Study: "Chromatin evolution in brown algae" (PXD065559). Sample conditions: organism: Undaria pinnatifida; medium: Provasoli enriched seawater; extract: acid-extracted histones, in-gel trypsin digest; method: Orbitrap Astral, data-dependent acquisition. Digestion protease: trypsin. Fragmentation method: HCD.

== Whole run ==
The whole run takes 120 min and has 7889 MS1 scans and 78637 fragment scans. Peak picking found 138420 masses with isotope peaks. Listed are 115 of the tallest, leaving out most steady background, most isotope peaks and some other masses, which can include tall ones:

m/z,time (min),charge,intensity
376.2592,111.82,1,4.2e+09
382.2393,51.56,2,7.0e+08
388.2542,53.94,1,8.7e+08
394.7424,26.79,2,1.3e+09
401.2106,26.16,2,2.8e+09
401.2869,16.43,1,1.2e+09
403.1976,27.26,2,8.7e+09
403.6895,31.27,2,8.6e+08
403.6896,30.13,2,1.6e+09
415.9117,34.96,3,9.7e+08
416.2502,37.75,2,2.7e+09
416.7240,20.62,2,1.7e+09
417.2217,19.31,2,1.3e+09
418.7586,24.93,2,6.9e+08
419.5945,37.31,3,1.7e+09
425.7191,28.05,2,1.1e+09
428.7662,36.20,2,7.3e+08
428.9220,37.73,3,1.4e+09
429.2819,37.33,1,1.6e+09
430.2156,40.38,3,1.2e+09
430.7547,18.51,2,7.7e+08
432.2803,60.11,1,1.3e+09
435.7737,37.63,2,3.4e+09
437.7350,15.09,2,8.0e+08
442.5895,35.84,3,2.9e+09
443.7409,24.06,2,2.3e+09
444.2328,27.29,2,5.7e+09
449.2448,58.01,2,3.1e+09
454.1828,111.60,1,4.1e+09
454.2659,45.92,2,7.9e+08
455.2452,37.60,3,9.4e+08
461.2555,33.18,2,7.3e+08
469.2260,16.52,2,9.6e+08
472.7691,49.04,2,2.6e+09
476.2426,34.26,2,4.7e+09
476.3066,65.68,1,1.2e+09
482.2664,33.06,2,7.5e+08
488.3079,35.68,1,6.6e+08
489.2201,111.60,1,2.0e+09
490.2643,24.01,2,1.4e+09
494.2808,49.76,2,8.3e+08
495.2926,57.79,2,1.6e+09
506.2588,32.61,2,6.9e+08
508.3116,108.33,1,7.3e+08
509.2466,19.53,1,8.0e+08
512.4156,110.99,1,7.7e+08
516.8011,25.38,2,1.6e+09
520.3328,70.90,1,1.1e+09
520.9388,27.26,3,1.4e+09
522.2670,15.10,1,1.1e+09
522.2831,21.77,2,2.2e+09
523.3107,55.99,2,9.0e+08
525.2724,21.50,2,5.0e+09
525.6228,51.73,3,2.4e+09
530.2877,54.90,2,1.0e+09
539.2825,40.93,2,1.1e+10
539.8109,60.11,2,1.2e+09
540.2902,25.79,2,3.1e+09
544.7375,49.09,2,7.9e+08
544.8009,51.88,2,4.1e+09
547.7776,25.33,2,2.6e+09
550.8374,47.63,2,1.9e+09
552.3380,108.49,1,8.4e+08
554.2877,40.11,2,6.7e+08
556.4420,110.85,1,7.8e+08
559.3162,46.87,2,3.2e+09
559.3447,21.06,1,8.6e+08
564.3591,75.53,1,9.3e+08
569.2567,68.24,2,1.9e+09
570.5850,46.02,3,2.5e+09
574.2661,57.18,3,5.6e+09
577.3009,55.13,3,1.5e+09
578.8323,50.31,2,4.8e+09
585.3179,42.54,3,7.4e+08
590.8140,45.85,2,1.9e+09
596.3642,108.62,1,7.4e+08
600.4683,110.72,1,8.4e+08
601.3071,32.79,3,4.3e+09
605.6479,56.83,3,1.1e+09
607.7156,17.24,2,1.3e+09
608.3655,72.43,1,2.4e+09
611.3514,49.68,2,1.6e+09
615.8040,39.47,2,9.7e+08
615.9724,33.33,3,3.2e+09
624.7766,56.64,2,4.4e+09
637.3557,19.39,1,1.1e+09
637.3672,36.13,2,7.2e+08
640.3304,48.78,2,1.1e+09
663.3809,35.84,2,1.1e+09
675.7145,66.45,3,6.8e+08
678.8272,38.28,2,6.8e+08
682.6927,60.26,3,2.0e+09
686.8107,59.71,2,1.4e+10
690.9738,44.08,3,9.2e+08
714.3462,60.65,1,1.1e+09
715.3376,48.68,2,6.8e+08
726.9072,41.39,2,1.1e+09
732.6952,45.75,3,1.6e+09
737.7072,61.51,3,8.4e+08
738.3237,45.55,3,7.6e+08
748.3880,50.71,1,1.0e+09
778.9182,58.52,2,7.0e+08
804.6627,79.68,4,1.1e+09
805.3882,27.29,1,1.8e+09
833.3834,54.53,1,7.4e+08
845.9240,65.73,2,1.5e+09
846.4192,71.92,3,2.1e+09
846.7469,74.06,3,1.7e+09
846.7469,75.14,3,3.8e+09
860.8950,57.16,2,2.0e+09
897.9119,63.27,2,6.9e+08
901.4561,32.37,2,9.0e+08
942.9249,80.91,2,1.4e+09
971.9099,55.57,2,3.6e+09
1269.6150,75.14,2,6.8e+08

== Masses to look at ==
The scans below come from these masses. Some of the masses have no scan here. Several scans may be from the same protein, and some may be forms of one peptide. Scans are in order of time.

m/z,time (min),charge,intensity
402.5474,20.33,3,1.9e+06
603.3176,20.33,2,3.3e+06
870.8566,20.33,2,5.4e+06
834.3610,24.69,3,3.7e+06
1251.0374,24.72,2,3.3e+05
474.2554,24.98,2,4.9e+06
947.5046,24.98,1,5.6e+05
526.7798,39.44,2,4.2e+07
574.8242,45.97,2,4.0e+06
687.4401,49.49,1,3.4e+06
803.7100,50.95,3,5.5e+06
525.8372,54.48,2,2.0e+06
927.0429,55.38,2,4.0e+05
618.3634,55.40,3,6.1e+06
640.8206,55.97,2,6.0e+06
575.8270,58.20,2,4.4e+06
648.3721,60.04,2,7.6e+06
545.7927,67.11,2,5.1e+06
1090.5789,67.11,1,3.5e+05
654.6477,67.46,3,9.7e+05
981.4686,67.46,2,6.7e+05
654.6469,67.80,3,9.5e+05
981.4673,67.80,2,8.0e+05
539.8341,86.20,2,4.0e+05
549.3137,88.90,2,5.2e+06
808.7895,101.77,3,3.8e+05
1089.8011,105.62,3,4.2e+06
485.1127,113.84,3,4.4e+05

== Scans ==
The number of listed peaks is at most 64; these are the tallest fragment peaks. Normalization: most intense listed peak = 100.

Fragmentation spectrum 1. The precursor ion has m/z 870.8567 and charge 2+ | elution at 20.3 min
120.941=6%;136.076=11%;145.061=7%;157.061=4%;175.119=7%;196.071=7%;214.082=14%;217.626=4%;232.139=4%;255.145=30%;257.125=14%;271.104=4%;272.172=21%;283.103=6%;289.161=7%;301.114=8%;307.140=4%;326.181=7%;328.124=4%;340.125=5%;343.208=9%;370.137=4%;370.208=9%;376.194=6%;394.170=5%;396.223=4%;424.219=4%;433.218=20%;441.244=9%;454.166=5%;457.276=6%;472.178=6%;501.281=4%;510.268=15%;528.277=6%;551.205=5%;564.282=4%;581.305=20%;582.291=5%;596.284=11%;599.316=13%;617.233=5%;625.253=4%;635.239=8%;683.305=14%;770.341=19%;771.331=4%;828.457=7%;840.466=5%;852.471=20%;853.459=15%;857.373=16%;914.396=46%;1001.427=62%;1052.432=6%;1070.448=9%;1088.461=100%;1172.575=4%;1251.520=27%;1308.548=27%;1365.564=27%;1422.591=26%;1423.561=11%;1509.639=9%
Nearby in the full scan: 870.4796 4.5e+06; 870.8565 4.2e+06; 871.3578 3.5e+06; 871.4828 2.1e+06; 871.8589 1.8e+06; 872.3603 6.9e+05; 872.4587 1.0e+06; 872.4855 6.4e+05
Sequence: GSSSGGGYSSGSSSYGSGGR (high)
Marked peaks:
1088.461	y12
1001.427	y11
914.396	y10
1308.548	y14
1365.564	y15
1251.520	y13
1422.591	y16
433.218	y5
770.341	y8
857.373	y9
214.082	b3-18
683.305	y7
136.076	imm(Y)
596.284	y6
1509.639	y17
1070.448	y12-18
635.239	b8-18
301.114	b4-18
175.119	y1
145.061	b2
289.161	y3
376.194	y4
472.178	b7-18
232.139	y2

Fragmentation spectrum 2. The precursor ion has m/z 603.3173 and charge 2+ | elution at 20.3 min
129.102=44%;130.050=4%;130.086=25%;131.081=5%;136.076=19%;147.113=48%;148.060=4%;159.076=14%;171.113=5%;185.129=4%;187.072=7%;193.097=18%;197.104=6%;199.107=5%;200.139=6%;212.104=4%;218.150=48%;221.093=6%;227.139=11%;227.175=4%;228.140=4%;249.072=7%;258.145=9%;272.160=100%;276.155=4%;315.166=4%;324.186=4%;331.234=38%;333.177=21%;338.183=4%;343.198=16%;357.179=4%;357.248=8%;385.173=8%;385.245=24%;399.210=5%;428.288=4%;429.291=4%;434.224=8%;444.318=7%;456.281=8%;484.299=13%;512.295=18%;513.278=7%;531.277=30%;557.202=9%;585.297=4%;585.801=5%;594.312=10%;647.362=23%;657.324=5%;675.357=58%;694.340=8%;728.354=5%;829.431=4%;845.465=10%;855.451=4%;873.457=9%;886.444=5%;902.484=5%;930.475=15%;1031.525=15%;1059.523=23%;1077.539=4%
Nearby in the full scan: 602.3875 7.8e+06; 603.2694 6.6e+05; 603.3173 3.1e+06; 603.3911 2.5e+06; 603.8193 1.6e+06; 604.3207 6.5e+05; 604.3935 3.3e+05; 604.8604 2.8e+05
Sequence: GRGQIYPTGEK (high)
Marked peaks:
675.357	b6
147.113	y1
129.102	y1-18
531.277	y5
130.086	y1-17
647.362	a6
1059.523	b10
333.177	y3
136.076	imm(Y)
512.295	b5
1031.525	a10
930.475	b9
484.299	a5
594.312	parent-18(2+)
845.465	a8
258.145	y2-18
873.457	b8
385.173	int. PTGE
694.340	y6
434.224	y4
197.104	b2-17
902.484	a9
399.210	b4
276.155	y2
855.451	b8-18
315.166	y3-18
338.183	b6(2+)

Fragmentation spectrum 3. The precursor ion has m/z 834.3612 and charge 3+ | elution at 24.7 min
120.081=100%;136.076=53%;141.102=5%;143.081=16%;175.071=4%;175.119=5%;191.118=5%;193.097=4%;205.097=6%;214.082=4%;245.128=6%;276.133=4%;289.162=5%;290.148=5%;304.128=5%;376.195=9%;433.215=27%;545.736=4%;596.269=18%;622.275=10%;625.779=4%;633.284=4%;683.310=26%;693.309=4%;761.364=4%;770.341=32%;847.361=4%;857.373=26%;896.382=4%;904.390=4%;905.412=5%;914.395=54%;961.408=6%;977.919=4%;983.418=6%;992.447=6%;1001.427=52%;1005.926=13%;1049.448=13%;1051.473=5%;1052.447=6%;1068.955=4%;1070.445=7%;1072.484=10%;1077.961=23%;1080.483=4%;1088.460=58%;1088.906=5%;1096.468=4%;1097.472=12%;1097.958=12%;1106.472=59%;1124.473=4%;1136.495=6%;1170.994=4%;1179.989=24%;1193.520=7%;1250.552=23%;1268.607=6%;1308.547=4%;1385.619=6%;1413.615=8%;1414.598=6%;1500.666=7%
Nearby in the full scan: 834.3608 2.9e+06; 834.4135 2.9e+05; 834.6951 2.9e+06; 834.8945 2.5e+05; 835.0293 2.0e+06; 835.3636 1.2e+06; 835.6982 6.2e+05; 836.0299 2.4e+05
Against scan 1, this peptide measures about 760.36 Da heavier. Recurring here: that scan's y5, y7, y8, y9, y10, y11, y12 and y14. Moved by the same mass: that scan's b2 to 905.412 (b11 here).
Sequence: AAFGGSGGRGSSSGGGYSSGSSSYGSGGR (high)
Marked peaks:
120.081	imm(F)
1106.472	y26(2+)
1088.460	y12
914.395	y10
136.076	imm(Y)
1001.427	y11
770.341	y8
433.215	y5
683.310	y7
857.373	y9
1179.989	y27(2+)
1077.961	y25(2+)
1250.552	b16
596.269	y6
143.081	b2
1049.448	y24(2+)
1005.926	y23(2+)
1097.958	b26-18(2+)
1097.472	y26-18(2+)
376.195	y4
1413.615	b17
1193.520	b15
1500.666	b18
1070.445	y12-18
205.097	int. FG
1385.619	a17
992.447	b12
983.418	y11-18
1136.495	b14
290.148	b3
289.162	y3
905.412	b11
175.119	y1
896.382	y10-18
276.133	int. AFG
1170.994	y27-18(2+)
1068.955	y25-18(2+)
761.364	b9
175.071	int. SS
625.779	b16(2+)
1308.547	y14

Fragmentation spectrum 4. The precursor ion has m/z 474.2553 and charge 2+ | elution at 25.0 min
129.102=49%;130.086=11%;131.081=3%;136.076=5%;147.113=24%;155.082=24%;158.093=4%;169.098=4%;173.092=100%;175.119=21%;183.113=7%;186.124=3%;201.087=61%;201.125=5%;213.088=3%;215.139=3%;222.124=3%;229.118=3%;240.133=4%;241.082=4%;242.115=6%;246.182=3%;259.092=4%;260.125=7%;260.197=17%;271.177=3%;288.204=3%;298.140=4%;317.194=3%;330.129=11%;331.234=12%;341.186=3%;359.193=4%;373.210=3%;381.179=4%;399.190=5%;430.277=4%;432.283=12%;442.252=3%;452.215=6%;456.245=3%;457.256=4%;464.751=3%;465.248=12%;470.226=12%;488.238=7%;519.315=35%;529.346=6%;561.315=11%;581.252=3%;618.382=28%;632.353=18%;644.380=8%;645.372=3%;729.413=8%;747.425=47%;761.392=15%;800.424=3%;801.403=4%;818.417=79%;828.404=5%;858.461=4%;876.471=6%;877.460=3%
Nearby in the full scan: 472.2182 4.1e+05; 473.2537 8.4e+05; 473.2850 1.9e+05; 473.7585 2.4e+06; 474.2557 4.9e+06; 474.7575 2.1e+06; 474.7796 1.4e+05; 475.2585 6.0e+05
Sequence: AEEVSTAIK (high)
Marked peaks:
173.092	a2
201.087	b2
129.102	y1-18
747.425	y7
519.315	y5
618.382	y6
147.113	y1
260.197	y2
465.248	parent-18(2+)
331.234	y3
432.283	y4
330.129	b3
130.086	y1-17
729.413	y7-18
260.125	int. STA
876.471	y8
242.115	int. STA-18
201.125	int. EV-28
259.092	int. EE
858.461	y8-18
359.193	int. VSTA
801.403	b8
241.082	int. EE-18
373.210	int. STAI
229.118	int. EV

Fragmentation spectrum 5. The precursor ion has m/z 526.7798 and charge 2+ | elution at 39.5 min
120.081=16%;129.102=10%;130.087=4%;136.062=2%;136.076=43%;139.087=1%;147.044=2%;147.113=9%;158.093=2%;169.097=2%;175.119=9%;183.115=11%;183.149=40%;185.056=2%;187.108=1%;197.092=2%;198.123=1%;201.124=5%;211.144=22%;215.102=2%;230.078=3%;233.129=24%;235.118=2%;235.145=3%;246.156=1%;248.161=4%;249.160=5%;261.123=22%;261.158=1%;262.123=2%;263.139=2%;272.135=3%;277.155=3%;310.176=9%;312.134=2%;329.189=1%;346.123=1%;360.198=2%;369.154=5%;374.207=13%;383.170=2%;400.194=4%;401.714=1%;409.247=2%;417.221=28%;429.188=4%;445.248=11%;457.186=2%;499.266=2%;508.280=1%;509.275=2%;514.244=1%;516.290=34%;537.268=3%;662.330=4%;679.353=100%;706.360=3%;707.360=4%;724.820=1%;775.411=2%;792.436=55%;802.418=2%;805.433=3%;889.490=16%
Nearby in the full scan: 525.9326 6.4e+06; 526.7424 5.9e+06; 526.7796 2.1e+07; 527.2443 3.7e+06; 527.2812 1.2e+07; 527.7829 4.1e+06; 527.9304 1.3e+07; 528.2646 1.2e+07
Sequence: YPIYVGANR (high)
Marked peaks:
679.353	y6
792.436	y7
136.076	imm(Y)
183.149	int. PI-28
516.290	y5
417.221	y4
233.129	a2
211.144	int. PI
261.123	b2
889.490	y8
374.207	b3
445.248	y8(2+)
175.119	y1
249.160	int. IY-28
662.330	y6-17
400.194	y4-17
277.155	int. IY
272.135	y2-17
235.145	int. YV-28
537.268	b4
509.275	a4
263.139	int. YV
158.093	y1-17
775.411	y7-17
499.266	y5-17
360.198	y3

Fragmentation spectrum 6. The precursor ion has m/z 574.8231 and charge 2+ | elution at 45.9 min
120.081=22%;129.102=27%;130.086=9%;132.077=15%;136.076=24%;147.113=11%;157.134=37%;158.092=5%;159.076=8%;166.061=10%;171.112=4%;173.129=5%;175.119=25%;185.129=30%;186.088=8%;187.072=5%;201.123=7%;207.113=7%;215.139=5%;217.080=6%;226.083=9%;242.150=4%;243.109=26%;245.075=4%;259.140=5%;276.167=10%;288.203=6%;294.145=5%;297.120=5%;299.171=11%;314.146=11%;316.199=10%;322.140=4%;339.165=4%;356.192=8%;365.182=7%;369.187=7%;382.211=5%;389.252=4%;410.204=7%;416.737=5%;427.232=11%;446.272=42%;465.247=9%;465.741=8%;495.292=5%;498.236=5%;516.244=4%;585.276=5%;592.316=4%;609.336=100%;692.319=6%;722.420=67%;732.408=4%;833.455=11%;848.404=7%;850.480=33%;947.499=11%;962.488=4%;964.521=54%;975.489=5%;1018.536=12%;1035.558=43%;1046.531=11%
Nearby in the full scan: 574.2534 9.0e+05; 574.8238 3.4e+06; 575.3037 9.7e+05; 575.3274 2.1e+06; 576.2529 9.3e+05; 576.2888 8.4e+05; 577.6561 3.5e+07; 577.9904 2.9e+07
Sequence: IANQLYGLTR (high)
Marked peaks:
609.336	y5
722.420	y6
964.521	y8
1035.558	y9
446.272	y4
157.134	a2
850.480	y7
185.129	b2
243.109	int. NQ
175.119	y1
136.076	imm(Y)
1018.536	y9-17
314.146	int. ANQ
833.455	y7-17
947.499	y8-17
427.232	b4
299.171	b3
276.167	y2
186.088	int. AN
356.192	int. NQL
410.204	b4-17
259.140	y2-17
416.737	y7-18(2+)
158.092	y1-17
215.139	int. LT
242.150	int. QL
389.252	y3
171.112	int. GL

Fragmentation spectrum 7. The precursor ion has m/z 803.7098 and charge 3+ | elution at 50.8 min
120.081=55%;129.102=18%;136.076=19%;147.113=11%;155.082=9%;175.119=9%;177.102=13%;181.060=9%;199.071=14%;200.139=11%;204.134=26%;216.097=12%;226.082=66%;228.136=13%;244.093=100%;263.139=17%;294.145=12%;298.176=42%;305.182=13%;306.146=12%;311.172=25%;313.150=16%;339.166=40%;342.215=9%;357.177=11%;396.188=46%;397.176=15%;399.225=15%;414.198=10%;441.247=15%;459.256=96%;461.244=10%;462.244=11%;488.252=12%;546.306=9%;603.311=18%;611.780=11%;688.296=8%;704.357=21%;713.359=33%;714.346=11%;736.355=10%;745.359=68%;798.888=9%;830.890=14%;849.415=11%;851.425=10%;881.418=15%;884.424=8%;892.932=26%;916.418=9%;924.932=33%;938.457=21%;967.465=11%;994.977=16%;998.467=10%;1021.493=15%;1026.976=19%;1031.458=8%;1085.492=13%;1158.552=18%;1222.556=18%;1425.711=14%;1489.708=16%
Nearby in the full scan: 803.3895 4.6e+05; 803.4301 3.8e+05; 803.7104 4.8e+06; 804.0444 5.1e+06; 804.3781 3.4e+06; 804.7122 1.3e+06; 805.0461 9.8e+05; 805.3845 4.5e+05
Sequence: ENLGFTTGN[Deamidated]PGLHMSFTGSPGTGK at M+1 (medium) / ENLGFTTGNPGLHMSFTGSPGTGK at M+2 (very low)
The extra dalton could be deamidation or an isotope peak.
Marked peaks under the best match:
244.093	b2
459.256	y5
226.082	b2-18
120.081	imm(F)
396.188	b4-18
339.166	b3-18
204.134	y2
704.357	y8
938.457	y10
129.102	y1-18
603.311	y7
313.150	int. PGTG
397.176	b4-17
441.247	y5-18
305.182	y3
228.136	int. NL
216.097	a2
306.146	int. GFT
200.139	int. NL-28
357.177	b3
147.113	y1
414.198	b4
851.425	y9
155.082	int. PG

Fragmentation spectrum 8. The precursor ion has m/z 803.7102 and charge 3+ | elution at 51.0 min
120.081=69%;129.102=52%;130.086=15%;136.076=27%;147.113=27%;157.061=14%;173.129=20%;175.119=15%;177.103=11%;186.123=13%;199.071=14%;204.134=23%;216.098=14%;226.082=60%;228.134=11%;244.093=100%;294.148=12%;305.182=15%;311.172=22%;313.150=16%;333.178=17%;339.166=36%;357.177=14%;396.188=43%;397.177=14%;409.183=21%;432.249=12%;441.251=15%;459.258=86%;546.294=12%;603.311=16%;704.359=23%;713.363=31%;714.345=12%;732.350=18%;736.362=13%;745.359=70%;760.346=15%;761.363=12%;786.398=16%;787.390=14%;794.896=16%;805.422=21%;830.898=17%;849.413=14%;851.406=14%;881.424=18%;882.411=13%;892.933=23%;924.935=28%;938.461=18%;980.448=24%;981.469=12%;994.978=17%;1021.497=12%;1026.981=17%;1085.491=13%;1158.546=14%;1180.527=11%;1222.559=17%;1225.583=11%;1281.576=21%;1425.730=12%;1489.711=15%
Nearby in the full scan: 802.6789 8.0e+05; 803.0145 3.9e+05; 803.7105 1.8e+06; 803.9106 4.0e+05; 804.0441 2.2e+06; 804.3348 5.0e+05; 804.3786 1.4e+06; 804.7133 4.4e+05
Sequence: ENLGFTTGN[Deamidated]PGLHMSFTGSPGTGK at M+1 (fairly high)
Marked peaks:
244.093	b2
459.258	y5
745.359	b7-18
120.081	imm(F)
226.082	b2-18
129.102	y1-18
396.188	b4-18
339.166	b3-18
147.113	y1
204.134	y2
704.359	y8
938.461	y10
313.150	int. PGTG
603.311	y7
305.182	y3
441.251	y5-18
130.086	y1-17
397.177	b4-17
216.098	a2
357.177	b3
186.123	y2-18
546.294	y6
228.134	int. NL

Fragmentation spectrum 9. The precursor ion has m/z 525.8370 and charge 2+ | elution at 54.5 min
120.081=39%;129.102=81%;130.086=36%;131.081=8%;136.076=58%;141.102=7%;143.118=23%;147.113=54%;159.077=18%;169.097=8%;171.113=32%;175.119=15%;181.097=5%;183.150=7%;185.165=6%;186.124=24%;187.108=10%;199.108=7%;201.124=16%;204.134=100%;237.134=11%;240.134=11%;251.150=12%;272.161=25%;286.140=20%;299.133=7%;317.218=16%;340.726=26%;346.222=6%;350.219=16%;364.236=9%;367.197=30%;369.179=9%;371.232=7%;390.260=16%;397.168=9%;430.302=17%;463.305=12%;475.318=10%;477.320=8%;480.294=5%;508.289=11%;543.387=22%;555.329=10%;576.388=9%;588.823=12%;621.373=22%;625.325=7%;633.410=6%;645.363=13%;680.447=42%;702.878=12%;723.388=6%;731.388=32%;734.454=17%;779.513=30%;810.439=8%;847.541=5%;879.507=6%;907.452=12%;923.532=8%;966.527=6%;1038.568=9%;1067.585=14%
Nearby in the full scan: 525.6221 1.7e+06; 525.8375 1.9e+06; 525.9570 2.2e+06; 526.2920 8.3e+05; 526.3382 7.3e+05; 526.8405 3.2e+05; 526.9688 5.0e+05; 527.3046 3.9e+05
Sequence: TGIVHLLIGK (high)
Marked peaks:
204.134	y2
129.102	y1-18
147.113	y1
680.447	y6
130.086	y1-17
171.113	int. GI
779.513	y7
340.726	y6(2+)
272.161	b3
186.124	y2-18
143.118	int. GI-28
543.387	y5
621.373	b6
159.077	b2
430.302	y4
734.454	b7
390.260	y7(2+)
317.218	y3
350.219	int. IVH
251.150	int. HL
463.305	int. IVHL
508.289	b5
237.134	int. VH
475.318	y9(2+)
187.108	y2-17
364.236	int. HLL
477.320	int. HLLI
131.081	a2
371.232	b4
480.294	a5
847.541	b8

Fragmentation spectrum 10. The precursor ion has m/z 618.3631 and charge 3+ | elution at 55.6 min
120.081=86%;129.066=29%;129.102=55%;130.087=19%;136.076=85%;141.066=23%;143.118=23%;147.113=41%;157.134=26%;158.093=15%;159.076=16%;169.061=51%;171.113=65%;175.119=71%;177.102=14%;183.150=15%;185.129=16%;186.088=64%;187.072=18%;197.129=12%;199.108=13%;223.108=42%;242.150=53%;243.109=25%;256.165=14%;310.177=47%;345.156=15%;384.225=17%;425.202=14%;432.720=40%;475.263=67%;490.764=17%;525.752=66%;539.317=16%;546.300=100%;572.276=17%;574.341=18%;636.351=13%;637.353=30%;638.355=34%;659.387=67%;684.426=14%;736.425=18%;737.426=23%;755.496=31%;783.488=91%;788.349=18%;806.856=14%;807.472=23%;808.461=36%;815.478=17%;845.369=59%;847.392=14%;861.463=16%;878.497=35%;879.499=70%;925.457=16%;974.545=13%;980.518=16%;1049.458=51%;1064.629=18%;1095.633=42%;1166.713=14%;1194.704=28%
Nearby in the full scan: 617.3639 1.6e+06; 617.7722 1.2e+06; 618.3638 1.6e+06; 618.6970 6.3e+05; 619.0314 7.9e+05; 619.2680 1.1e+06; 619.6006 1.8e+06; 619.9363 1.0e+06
Sequence: VFIRPAVPGTGVIAGGSVR (fairly high)
Marked peaks:
546.300	y6
783.488	b7
120.081	imm(F)
175.119	y1
475.263	y5
659.387	y7
186.088	int. AGG
242.150	int. IAG
1095.633	b11
755.496	a7
1194.704	b12
815.478	y9
539.317	b11-18(2+)
158.093	y1-17
684.426	b6
1166.713	a12

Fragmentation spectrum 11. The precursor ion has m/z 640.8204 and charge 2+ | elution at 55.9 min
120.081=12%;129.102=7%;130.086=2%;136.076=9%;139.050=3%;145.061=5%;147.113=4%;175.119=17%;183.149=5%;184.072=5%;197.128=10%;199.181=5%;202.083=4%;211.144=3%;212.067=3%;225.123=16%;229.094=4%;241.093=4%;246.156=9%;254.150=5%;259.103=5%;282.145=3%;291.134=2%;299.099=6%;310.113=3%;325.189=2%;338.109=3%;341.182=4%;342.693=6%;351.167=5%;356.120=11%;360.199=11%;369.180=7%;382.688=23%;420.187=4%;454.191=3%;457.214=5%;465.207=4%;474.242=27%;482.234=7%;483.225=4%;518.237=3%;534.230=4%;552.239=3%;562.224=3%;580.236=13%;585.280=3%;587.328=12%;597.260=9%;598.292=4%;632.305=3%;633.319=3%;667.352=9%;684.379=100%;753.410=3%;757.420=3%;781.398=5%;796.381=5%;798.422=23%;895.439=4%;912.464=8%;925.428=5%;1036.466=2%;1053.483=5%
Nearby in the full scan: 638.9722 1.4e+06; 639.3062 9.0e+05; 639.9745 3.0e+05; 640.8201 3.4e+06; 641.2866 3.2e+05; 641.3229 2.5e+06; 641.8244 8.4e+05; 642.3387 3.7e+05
Sequence: [Gln->pyro-Glu]-QLGSNNPLNNAR (high)
Marked peaks:
684.379	y6
474.242	y4
798.422	y7
175.119	y1
225.123	b2
580.236	b6-17
587.328	y5
360.199	y3
197.128	a2
597.260	b6
667.352	y6-17
246.156	y2
912.464	y8
369.180	b4
342.693	y6(2+)
183.149	int. PL-28
351.167	b4-18
457.214	y4-17
145.061	int. GS
254.150	a3
184.072	int. SN-18
781.398	y7-17
259.103	int. GSN
241.093	int. GSN-18
465.207	b5-18
229.094	int. NN
341.182	a4
895.439	y8-17
202.083	int. SN
483.225	b5
632.305	parent-17(2+)
282.145	b3
211.144	int. PL
325.189	int. NPL

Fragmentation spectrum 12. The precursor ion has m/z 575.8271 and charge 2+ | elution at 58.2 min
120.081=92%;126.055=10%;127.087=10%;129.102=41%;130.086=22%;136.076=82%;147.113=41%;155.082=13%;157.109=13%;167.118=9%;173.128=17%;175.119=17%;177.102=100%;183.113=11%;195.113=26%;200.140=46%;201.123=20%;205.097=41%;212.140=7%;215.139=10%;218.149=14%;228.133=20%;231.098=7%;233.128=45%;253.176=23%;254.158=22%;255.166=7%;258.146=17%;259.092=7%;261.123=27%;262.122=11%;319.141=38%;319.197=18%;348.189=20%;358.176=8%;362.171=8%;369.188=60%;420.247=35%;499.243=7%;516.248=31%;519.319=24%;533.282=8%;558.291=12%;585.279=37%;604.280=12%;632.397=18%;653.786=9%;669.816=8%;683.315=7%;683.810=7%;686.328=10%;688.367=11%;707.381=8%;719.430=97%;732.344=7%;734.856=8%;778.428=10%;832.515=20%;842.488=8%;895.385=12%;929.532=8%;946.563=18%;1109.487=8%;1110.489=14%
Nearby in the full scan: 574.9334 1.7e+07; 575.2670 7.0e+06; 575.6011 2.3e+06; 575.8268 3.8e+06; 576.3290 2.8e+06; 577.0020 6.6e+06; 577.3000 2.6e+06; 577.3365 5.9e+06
Sequence: GFNISIVTTAK (high)
Marked peaks:
177.102	a2
719.430	y7
120.081	imm(F)
200.140	y2-18
205.097	b2
147.113	y1
129.102	y1-18
319.141	b3
420.247	y4
519.319	y5
130.086	y1-17
201.123	y2-17
832.515	y8
228.133	int. NI
319.197	y3
946.563	y9
632.397	y6
218.149	y2
929.532	y9-17

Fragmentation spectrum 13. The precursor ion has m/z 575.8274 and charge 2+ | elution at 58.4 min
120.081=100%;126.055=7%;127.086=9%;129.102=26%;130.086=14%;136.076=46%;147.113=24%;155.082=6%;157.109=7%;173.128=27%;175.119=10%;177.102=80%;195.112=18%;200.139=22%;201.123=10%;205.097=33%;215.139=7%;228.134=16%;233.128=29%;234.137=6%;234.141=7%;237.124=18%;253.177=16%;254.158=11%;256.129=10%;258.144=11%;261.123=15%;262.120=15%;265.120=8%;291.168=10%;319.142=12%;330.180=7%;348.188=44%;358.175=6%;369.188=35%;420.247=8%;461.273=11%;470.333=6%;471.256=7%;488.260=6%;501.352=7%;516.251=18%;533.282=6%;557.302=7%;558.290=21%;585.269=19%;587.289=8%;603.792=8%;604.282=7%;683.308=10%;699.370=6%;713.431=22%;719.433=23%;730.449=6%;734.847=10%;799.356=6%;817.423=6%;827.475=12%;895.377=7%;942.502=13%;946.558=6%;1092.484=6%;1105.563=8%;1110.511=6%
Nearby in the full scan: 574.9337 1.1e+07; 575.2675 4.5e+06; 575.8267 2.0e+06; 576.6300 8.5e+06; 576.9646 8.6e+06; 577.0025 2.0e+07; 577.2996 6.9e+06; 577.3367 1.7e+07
Same precursor as scan 12 and at about the same time. Recurring here: that scan's b2, b3, y1, y4, y7 and y9.
Sequence: GFNISIVTTAK (high)
Marked peaks:
120.081	imm(F)
177.102	a2
205.097	b2
129.102	y1-18
147.113	y1
719.433	y7
200.139	y2-18
130.086	y1-17
319.142	b3
201.123	y2-17
420.247	y4
946.558	y9

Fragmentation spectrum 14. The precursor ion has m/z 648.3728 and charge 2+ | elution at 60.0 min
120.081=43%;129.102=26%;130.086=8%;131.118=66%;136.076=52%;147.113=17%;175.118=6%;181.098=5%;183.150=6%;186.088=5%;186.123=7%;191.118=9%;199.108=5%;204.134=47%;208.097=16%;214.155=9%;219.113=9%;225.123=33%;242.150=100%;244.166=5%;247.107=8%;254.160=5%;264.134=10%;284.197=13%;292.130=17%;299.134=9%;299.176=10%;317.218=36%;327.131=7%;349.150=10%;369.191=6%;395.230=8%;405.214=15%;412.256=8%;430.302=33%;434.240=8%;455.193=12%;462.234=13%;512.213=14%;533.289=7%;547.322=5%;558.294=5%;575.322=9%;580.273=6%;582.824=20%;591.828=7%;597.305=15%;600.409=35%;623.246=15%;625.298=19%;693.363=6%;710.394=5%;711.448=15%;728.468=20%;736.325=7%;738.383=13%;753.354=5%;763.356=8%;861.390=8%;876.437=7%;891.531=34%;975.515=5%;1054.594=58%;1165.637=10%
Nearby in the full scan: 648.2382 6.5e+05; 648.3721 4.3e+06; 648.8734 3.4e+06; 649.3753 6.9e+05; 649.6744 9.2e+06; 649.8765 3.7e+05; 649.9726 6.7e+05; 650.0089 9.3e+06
Sequence: IQYYQGIILGK (high)
Marked peaks:
242.150	b2
1054.594	y9
136.076	imm(Y)
204.134	y2
317.218	y3
600.409	y6
891.531	y8
225.123	b2-17
430.302	y4
129.102	y1-18
728.468	y7
147.113	y1
292.130	int. QY
711.448	y7-17
405.214	b3
512.213	int. YYQG
284.197	int. GII
462.234	int. YQGI
455.193	int. QYY
1165.637	y10-17
264.134	int. QY-28
349.150	int. YQG
214.155	a2
130.086	y1-17
412.256	int. QGII
736.325	b6-17
186.123	y2-18
591.828	y10(2+)
186.088	int. QG
753.354	b6

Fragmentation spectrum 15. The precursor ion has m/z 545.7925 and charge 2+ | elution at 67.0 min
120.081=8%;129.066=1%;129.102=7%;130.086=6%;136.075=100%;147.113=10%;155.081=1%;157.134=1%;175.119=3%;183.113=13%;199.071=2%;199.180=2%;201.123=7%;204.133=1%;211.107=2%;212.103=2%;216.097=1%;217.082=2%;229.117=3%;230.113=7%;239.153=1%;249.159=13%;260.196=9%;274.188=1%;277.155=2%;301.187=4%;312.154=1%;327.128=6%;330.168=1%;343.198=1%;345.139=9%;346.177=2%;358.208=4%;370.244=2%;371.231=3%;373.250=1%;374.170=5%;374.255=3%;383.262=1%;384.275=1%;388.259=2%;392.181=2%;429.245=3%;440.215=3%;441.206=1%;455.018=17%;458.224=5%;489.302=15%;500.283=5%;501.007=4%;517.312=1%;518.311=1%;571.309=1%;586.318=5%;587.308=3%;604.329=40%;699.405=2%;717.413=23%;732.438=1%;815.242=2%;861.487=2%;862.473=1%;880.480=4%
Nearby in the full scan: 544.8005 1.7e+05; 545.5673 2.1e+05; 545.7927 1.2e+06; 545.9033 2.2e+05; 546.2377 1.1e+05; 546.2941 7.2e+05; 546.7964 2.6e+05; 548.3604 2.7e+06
Sequence: [Gln->pyro-Glu]-QVYLDTQIK (high)
Marked peaks:
136.075	imm(Y)
604.329	y5
717.413	y6
489.302	y4
183.113	a2
249.159	int. YL-28
147.113	y1
345.139	int. DTQ
260.196	y2
129.102	y1-18
201.123	int. LD-28
230.113	int. TQ
130.086	y1-17
327.128	int. DTQ-18
374.170	b3
458.224	int. LDTQ
586.318	y5-18
880.480	y7
229.117	int. LD
371.231	y3-17
587.308	y5-17
370.244	y3-18
392.181	int. YLD
277.155	int. YL
211.107	b2
346.177	a3
217.082	int. DT
199.071	int. DT-18
388.259	y3
699.405	y6-18
212.103	int. TQ-18
330.168	int. LDT
312.154	int. LDT-18
862.473	y7-18
343.198	int. TQI

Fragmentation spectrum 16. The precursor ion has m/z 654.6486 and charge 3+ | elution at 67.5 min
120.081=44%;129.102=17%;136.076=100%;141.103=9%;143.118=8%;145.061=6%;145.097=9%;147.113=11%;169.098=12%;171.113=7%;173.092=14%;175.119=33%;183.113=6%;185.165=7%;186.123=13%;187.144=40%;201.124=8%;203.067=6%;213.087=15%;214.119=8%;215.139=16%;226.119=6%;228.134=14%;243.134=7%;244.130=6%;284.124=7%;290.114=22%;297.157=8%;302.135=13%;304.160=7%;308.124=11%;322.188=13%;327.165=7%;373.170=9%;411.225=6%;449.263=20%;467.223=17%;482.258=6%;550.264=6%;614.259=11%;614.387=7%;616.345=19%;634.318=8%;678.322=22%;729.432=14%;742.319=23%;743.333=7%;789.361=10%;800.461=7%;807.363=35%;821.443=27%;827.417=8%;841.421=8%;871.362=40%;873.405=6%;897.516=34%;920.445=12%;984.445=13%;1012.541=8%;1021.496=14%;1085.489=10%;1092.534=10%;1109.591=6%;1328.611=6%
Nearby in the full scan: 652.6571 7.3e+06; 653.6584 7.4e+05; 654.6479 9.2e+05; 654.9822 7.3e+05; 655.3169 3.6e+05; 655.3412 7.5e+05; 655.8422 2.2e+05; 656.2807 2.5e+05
Sequence: GSYLNVTAATIEQM[Oxidation]YER (high)
Marked peaks:
136.076	imm(Y)
871.362	y6
807.363	y6-64
175.119	y1
742.319	y5
290.114	b3-18
678.322	y5-64
467.223	y3
1021.496	y8-64
984.445	y7
920.445	y7-64
308.124	b3
614.259	y4
1092.534	y9-64
1085.489	y8
634.318	b6
304.160	y2
244.130	int. TAA
226.119	int. TAA-18
145.061	b2
550.264	y4-64
1328.611	y11

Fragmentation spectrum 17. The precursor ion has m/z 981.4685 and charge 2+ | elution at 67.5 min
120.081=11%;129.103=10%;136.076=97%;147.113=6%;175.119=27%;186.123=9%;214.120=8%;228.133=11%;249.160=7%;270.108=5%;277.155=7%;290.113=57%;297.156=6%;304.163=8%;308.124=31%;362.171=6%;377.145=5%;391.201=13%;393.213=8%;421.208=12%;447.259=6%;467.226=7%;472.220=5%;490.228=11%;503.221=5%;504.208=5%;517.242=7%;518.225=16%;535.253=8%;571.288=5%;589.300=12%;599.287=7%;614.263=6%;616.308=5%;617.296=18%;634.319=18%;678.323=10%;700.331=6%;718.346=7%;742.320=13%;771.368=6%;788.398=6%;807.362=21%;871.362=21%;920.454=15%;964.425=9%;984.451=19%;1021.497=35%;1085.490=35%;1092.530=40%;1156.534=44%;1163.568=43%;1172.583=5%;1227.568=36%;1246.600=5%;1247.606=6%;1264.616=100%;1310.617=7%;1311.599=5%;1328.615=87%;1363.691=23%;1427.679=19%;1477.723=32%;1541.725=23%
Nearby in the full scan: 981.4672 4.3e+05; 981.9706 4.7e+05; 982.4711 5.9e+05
Same neutral mass as scan 16, in a different charge state and at about the same time. Recurring here: that scan's y2, y3, y4, y5, y6, y7, y8 and y11.
Sequence: GSYLNVTAATIEQM[Oxidation]YER (high)
Marked peaks:
1264.616	y11-64
136.076	imm(Y)
1328.615	y11
290.113	b3-18
1156.534	y9
1163.568	y10-64
1092.530	y9-64
1227.568	y10
1085.490	y8
1021.497	y8-64
1477.723	y13-64
308.124	b3
175.119	y1
1541.725	y13
1363.691	y12-64
871.362	y6
807.362	y6-64
984.451	y7
1427.679	y12
634.319	b6
617.296	b6-17
518.225	b5-17
920.454	y7-64
391.201	int. YLN
742.320	y5
421.208	b4
228.133	int. LN
678.323	y5-64
186.123	int. NV-28
214.120	int. NV
393.213	a4
304.163	y2
535.253	b5
718.346	b7-17
1310.617	y11-18
277.155	int. YL
249.160	int. YL-28
467.226	y3
517.242	b5-18
788.398	b8-18
771.368	y13(2+)
614.263	y4
616.308	b6-18
1311.599	y11-17

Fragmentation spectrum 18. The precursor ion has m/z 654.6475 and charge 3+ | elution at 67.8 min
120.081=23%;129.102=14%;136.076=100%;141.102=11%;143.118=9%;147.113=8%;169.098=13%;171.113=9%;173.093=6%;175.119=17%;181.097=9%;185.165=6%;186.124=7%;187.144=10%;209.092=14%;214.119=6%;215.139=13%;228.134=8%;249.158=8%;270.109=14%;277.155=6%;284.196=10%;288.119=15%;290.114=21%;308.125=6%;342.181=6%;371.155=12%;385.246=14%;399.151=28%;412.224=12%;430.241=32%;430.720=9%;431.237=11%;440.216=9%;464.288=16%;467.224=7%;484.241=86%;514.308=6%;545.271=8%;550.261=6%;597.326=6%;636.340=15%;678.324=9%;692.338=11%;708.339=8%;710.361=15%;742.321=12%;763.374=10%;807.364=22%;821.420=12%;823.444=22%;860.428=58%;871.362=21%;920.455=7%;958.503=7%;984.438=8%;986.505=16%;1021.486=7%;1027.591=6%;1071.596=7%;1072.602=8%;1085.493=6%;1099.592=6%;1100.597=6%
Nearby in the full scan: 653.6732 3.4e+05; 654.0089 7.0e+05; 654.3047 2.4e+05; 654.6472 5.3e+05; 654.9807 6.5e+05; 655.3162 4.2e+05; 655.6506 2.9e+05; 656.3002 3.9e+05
The same neutral mass as scan 17, at another charge and at about the same time. The peaks in common include that scan's b3, y1, y3, y5, y6, y7 and y8.
Sequence: GSYLNVTAATIEQM[Oxidation]YER (fairly high)
Marked peaks:
136.076	imm(Y)
807.364	y6-64
290.114	b3-18
871.362	y6
175.119	y1
742.321	y5
678.324	y5-64
984.438	y7
467.224	y3
308.125	b3
1085.493	y8
550.261	y4-64

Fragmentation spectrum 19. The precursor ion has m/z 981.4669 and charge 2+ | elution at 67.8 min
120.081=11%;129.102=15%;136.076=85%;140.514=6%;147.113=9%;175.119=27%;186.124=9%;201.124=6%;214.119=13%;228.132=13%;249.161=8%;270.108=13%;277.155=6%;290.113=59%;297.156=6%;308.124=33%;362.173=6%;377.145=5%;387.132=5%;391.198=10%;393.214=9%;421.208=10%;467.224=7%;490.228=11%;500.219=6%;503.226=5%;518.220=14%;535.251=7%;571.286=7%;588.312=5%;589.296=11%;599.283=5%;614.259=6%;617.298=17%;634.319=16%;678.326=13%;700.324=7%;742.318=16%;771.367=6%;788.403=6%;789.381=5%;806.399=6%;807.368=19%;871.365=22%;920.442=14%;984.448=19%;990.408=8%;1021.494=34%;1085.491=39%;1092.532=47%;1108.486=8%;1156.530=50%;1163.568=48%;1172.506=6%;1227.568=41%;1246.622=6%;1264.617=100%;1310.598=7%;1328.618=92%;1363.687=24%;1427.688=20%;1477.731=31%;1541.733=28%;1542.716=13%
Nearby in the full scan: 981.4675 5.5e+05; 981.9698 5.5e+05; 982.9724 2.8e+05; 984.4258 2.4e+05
Same neutral mass as scan 18, in a different charge state and at about the same time. Shared peaks include scan 18's b3, y1, y3, y5, y6, y7 and y8.
Sequence: GSYLNVTAATIEQM[Oxidation]YER (high)
Marked peaks:
1264.617	y11-64
1328.618	y11
136.076	imm(Y)
290.113	b3-18
1156.530	y9
1163.568	y10-64
1092.532	y9-64
1227.568	y10
1085.491	y8
1021.494	y8-64
308.124	b3
1477.731	y13-64
1541.733	y13
175.119	y1
1363.687	y12-64
871.365	y6
1427.688	y12
984.448	y7
807.368	y6-64
617.298	b6-17
634.319	b6
742.318	y5
518.220	b5-17
920.442	y7-64
678.326	y5-64
214.119	int. NV
228.132	int. LN
391.198	int. YLN
421.208	b4
186.124	int. NV-28
393.214	a4
249.161	int. YL-28
1310.598	y11-18
535.251	b5
467.224	y3
614.259	y4
277.155	int. YL
806.399	b8
771.367	y13(2+)
201.124	int. VT
789.381	b8-17

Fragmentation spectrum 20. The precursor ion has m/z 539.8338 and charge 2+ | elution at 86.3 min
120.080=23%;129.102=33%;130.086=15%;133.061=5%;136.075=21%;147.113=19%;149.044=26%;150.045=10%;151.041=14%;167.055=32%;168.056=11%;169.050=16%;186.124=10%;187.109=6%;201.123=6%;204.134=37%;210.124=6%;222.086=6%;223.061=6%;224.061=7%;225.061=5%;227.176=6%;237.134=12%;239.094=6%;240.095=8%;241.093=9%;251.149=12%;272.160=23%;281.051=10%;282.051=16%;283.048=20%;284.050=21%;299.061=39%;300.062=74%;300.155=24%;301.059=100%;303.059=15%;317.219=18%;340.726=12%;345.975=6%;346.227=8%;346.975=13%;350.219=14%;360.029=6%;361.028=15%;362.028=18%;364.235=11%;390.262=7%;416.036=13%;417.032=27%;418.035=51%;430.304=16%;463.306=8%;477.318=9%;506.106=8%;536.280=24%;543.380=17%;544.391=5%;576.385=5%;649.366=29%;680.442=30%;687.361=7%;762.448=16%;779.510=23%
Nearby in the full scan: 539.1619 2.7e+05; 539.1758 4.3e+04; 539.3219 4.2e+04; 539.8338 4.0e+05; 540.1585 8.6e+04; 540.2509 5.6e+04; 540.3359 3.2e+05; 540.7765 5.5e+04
Compared with scan 9, this peptide measures about 27.99 Da heavier. Shared peaks include scan 9's y2, y3, y4, y5, y6, y6(2+), y7 and y7(2+). Shifted by that mass: that scan's b3 to 300.155, b5 to 536.280, b6 to 649.366, b7 to 762.448.
Sequence: [Formyl]-TGIVHLLIGK (medium) / T[Formyl]GIVHLLIGK (very low)
Same sequence; the site is what is uncertain.
Marked peaks under the best match:
204.134	y2
129.102	y1-18
680.442	y6
649.366	b6
300.155	b3
536.280	b5
272.160	a3
779.510	y7
147.113	y1
317.219	y3
543.380	y5
762.448	b7
430.304	y4
130.086	y1-17
350.219	int. IVH
340.726	y6(2+)
364.235	int. HLL
186.124	y2-18
477.318	int. HLLI
390.262	y7(2+)
187.109	y2-17

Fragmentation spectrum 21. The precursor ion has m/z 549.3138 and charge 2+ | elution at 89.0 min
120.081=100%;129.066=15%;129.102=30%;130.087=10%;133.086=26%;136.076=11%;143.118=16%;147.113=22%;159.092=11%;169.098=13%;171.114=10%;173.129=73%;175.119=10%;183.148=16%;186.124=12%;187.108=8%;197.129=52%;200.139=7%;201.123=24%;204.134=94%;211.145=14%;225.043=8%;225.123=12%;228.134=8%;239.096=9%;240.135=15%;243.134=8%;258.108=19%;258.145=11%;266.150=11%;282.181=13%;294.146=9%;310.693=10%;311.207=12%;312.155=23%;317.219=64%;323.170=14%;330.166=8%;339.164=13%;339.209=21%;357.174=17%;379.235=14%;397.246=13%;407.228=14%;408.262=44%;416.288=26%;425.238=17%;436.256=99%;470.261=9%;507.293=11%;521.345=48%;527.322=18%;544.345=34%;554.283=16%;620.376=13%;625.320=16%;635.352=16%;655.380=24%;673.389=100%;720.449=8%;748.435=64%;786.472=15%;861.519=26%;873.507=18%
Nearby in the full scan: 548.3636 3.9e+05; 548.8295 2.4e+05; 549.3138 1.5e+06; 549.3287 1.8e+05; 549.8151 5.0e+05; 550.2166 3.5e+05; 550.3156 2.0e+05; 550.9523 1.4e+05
Sequence: [Gln->pyro-Glu]-QISLEQVLGK (high)
Marked peaks:
673.389	y6
204.134	y2
317.219	y3
197.129	a2
544.345	y5
129.102	y1-18
416.288	y4
655.380	y6-18
312.155	b3
147.113	y1
527.322	y5-17
873.507	y8
357.174	int. EQV
425.238	b4
554.283	b5
786.472	y7
407.228	b4-18
397.246	a4
339.164	int. EQV-18
186.124	y2-18
225.123	b2
130.087	y1-17
294.146	b3-18
470.261	int. LEQV
330.166	int. SLE
187.108	y2-17

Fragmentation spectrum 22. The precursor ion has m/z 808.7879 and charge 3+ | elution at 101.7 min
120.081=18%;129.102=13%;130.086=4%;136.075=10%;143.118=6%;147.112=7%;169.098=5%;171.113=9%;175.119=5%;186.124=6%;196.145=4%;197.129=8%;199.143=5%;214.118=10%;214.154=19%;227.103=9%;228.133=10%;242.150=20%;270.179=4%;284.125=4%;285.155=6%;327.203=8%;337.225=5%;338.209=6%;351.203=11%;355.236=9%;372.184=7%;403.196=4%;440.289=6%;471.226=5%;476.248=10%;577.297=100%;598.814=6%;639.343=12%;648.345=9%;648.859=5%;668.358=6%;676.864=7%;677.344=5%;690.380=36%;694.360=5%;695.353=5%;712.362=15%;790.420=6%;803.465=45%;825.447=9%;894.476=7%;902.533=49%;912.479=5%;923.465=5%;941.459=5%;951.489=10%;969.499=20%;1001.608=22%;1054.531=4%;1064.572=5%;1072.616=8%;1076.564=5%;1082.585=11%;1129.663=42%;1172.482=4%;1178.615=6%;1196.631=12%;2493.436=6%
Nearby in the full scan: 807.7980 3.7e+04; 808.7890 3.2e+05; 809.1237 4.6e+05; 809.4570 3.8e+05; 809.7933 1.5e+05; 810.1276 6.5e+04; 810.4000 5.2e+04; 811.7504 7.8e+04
Sequence: QILGN[Deamidated]GQLSGLNVGAVVILPEGFK (medium) / QILGNGQ[Deamidated]LSGLNVGAVVILPEGFK (very low)
Same sequence; the site is what is uncertain.
Marked peaks under the best match:
577.297	y5
902.533	y8
803.465	y7
1129.663	y11
690.380	y6
1001.608	y9
969.499	b10
242.150	b2
214.154	a2
120.081	imm(F)
712.362	b7
129.102	y1-18
1196.631	b12
1082.585	b11
351.203	y3
228.133	int. LN
951.489	b10-18
214.118	int. NV
355.236	b3
825.447	b8
227.103	int. PE
171.113	int. LG
327.203	int. LNV
894.476	b9-18
147.112	y1
186.124	int. NV-28
143.118	int. LG-28
338.209	b3-17
1178.615	b12-18
285.155	int. GLN
912.479	b9
1064.572	b11-18
337.225	b3-18
694.360	b7-18
199.143	int. VV
284.125	int. PEG
130.086	y1-17
270.179	int. AVV

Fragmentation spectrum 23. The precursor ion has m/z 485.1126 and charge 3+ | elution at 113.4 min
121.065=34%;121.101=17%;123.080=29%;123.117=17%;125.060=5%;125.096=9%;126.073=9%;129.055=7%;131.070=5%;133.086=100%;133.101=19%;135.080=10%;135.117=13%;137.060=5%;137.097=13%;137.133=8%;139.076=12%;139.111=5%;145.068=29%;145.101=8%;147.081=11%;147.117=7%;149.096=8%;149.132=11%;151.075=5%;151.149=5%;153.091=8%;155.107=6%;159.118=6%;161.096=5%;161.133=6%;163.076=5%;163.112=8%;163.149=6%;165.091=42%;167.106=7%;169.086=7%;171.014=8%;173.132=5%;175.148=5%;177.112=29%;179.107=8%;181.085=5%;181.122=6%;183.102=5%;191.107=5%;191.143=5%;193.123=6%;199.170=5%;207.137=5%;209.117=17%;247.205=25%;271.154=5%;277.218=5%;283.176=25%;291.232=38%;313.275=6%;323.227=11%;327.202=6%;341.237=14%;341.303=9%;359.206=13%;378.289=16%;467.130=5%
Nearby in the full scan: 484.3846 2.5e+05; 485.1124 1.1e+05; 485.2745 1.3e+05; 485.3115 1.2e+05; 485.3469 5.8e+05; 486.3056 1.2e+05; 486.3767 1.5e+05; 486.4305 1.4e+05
Sequence: no confident match

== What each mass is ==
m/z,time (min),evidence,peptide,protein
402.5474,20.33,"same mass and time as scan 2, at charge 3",GRGQIYPTGEK,petA
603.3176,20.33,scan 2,GRGQIYPTGEK,petA
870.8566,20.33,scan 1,GSSSGGGYSSGSSSYGSGGR,"KRT2 of Homo sapiens (or a close relative), a contaminant"
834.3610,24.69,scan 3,AAFGGSGGRGSSSGGGYSSGSSSYGSGGR,"KRT2 of Homo sapiens (or a close relative), a contaminant"
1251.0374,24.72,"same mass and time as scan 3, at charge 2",AAFGGSGGRGSSSGGGYSSGSSSYGSGGR,"KRT2 of Homo sapiens (or a close relative), a contaminant"
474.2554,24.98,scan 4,AEEVSTAIK,rps5
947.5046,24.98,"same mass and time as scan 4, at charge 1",AEEVSTAIK,rps5
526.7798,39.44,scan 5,YPIYVGANR,petA
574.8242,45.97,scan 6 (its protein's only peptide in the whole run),IANQLYGLTR,rpl6 (rests on one peptide)
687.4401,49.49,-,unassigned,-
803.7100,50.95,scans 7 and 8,ENLGFTTGN[Deamidated]PGLHMSFTGSPGTGK at M+1,cbbx
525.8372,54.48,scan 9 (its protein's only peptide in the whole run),TGIVHLLIGK,rpl1 (rests on one peptide)
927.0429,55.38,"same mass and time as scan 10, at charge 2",VFIRPAVPGTGVIAGGSVR,rps5
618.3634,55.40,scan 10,VFIRPAVPGTGVIAGGSVR,rps5
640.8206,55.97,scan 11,[Gln->pyro-Glu]-QLGSNNPLNNAR,rps5
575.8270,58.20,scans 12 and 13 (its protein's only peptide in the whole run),GFNISIVTTAK,rpl5 (rests on one peptide)
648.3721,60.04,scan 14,IQYYQGIILGK,rpl19
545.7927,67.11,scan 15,[Gln->pyro-Glu]-QVYLDTQIK,cbbx
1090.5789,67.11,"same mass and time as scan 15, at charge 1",[Gln->pyro-Glu]-QVYLDTQIK,cbbx
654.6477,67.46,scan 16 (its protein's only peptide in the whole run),GSYLNVTAATIEQM[Oxidation]YER,Ribulose bisphosphate carboxylase large chain (Q52Z53) (rests on one peptide)
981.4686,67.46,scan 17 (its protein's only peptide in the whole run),GSYLNVTAATIEQM[Oxidation]YER,Ribulose bisphosphate carboxylase large chain (Q52Z53) (rests on one peptide)
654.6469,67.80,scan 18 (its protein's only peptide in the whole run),GSYLNVTAATIEQM[Oxidation]YER,Ribulose bisphosphate carboxylase large chain (Q52Z53) (rests on one peptide)
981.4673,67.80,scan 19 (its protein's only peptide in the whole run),GSYLNVTAATIEQM[Oxidation]YER,Ribulose bisphosphate carboxylase large chain (Q52Z53) (rests on one peptide)
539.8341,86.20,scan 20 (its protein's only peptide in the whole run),[Formyl]-TGIVHLLIGK (site uncertain),rpl1 (rests on one peptide)
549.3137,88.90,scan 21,[Gln->pyro-Glu]-QISLEQVLGK,rps5
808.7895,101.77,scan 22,QILGN[Deamidated]GQLSGLNVGAVVILPEGFK (site uncertain),petA
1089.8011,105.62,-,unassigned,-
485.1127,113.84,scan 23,unassigned,-

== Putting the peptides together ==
- Scans 1 and 3: 2 peptides of Keratin, type II cytoskeletal 2 epidermal (KRT2, P35908, Homo sapiens), a common contaminant. These scans cover residues 516-544 of its 639 residues.
- Scans 2, 5 and 22: 3 peptides of Cytochrome f (petA, A0A6B7IKI2, Scytosiphon promiscuus). These scans cover residues 90-113 and 177-196 of its 315 residues.
- Scans 4, 10, 11 and 21: 4 peptides of Small ribosomal subunit protein uS5c (rps5, A0A6B7II86, Scytosiphon promiscuus). These scans cover residues 52-60, 94-112, 127-138 and 158-167 of its 167 residues.
- Scans 7, 8 and 15: 2 peptides of CfxQ-like protein (cbbx, A0A0R6LUT6, Undaria pinnatifida). These scans cover residues 20-28 and 62-85 of its 300 residues.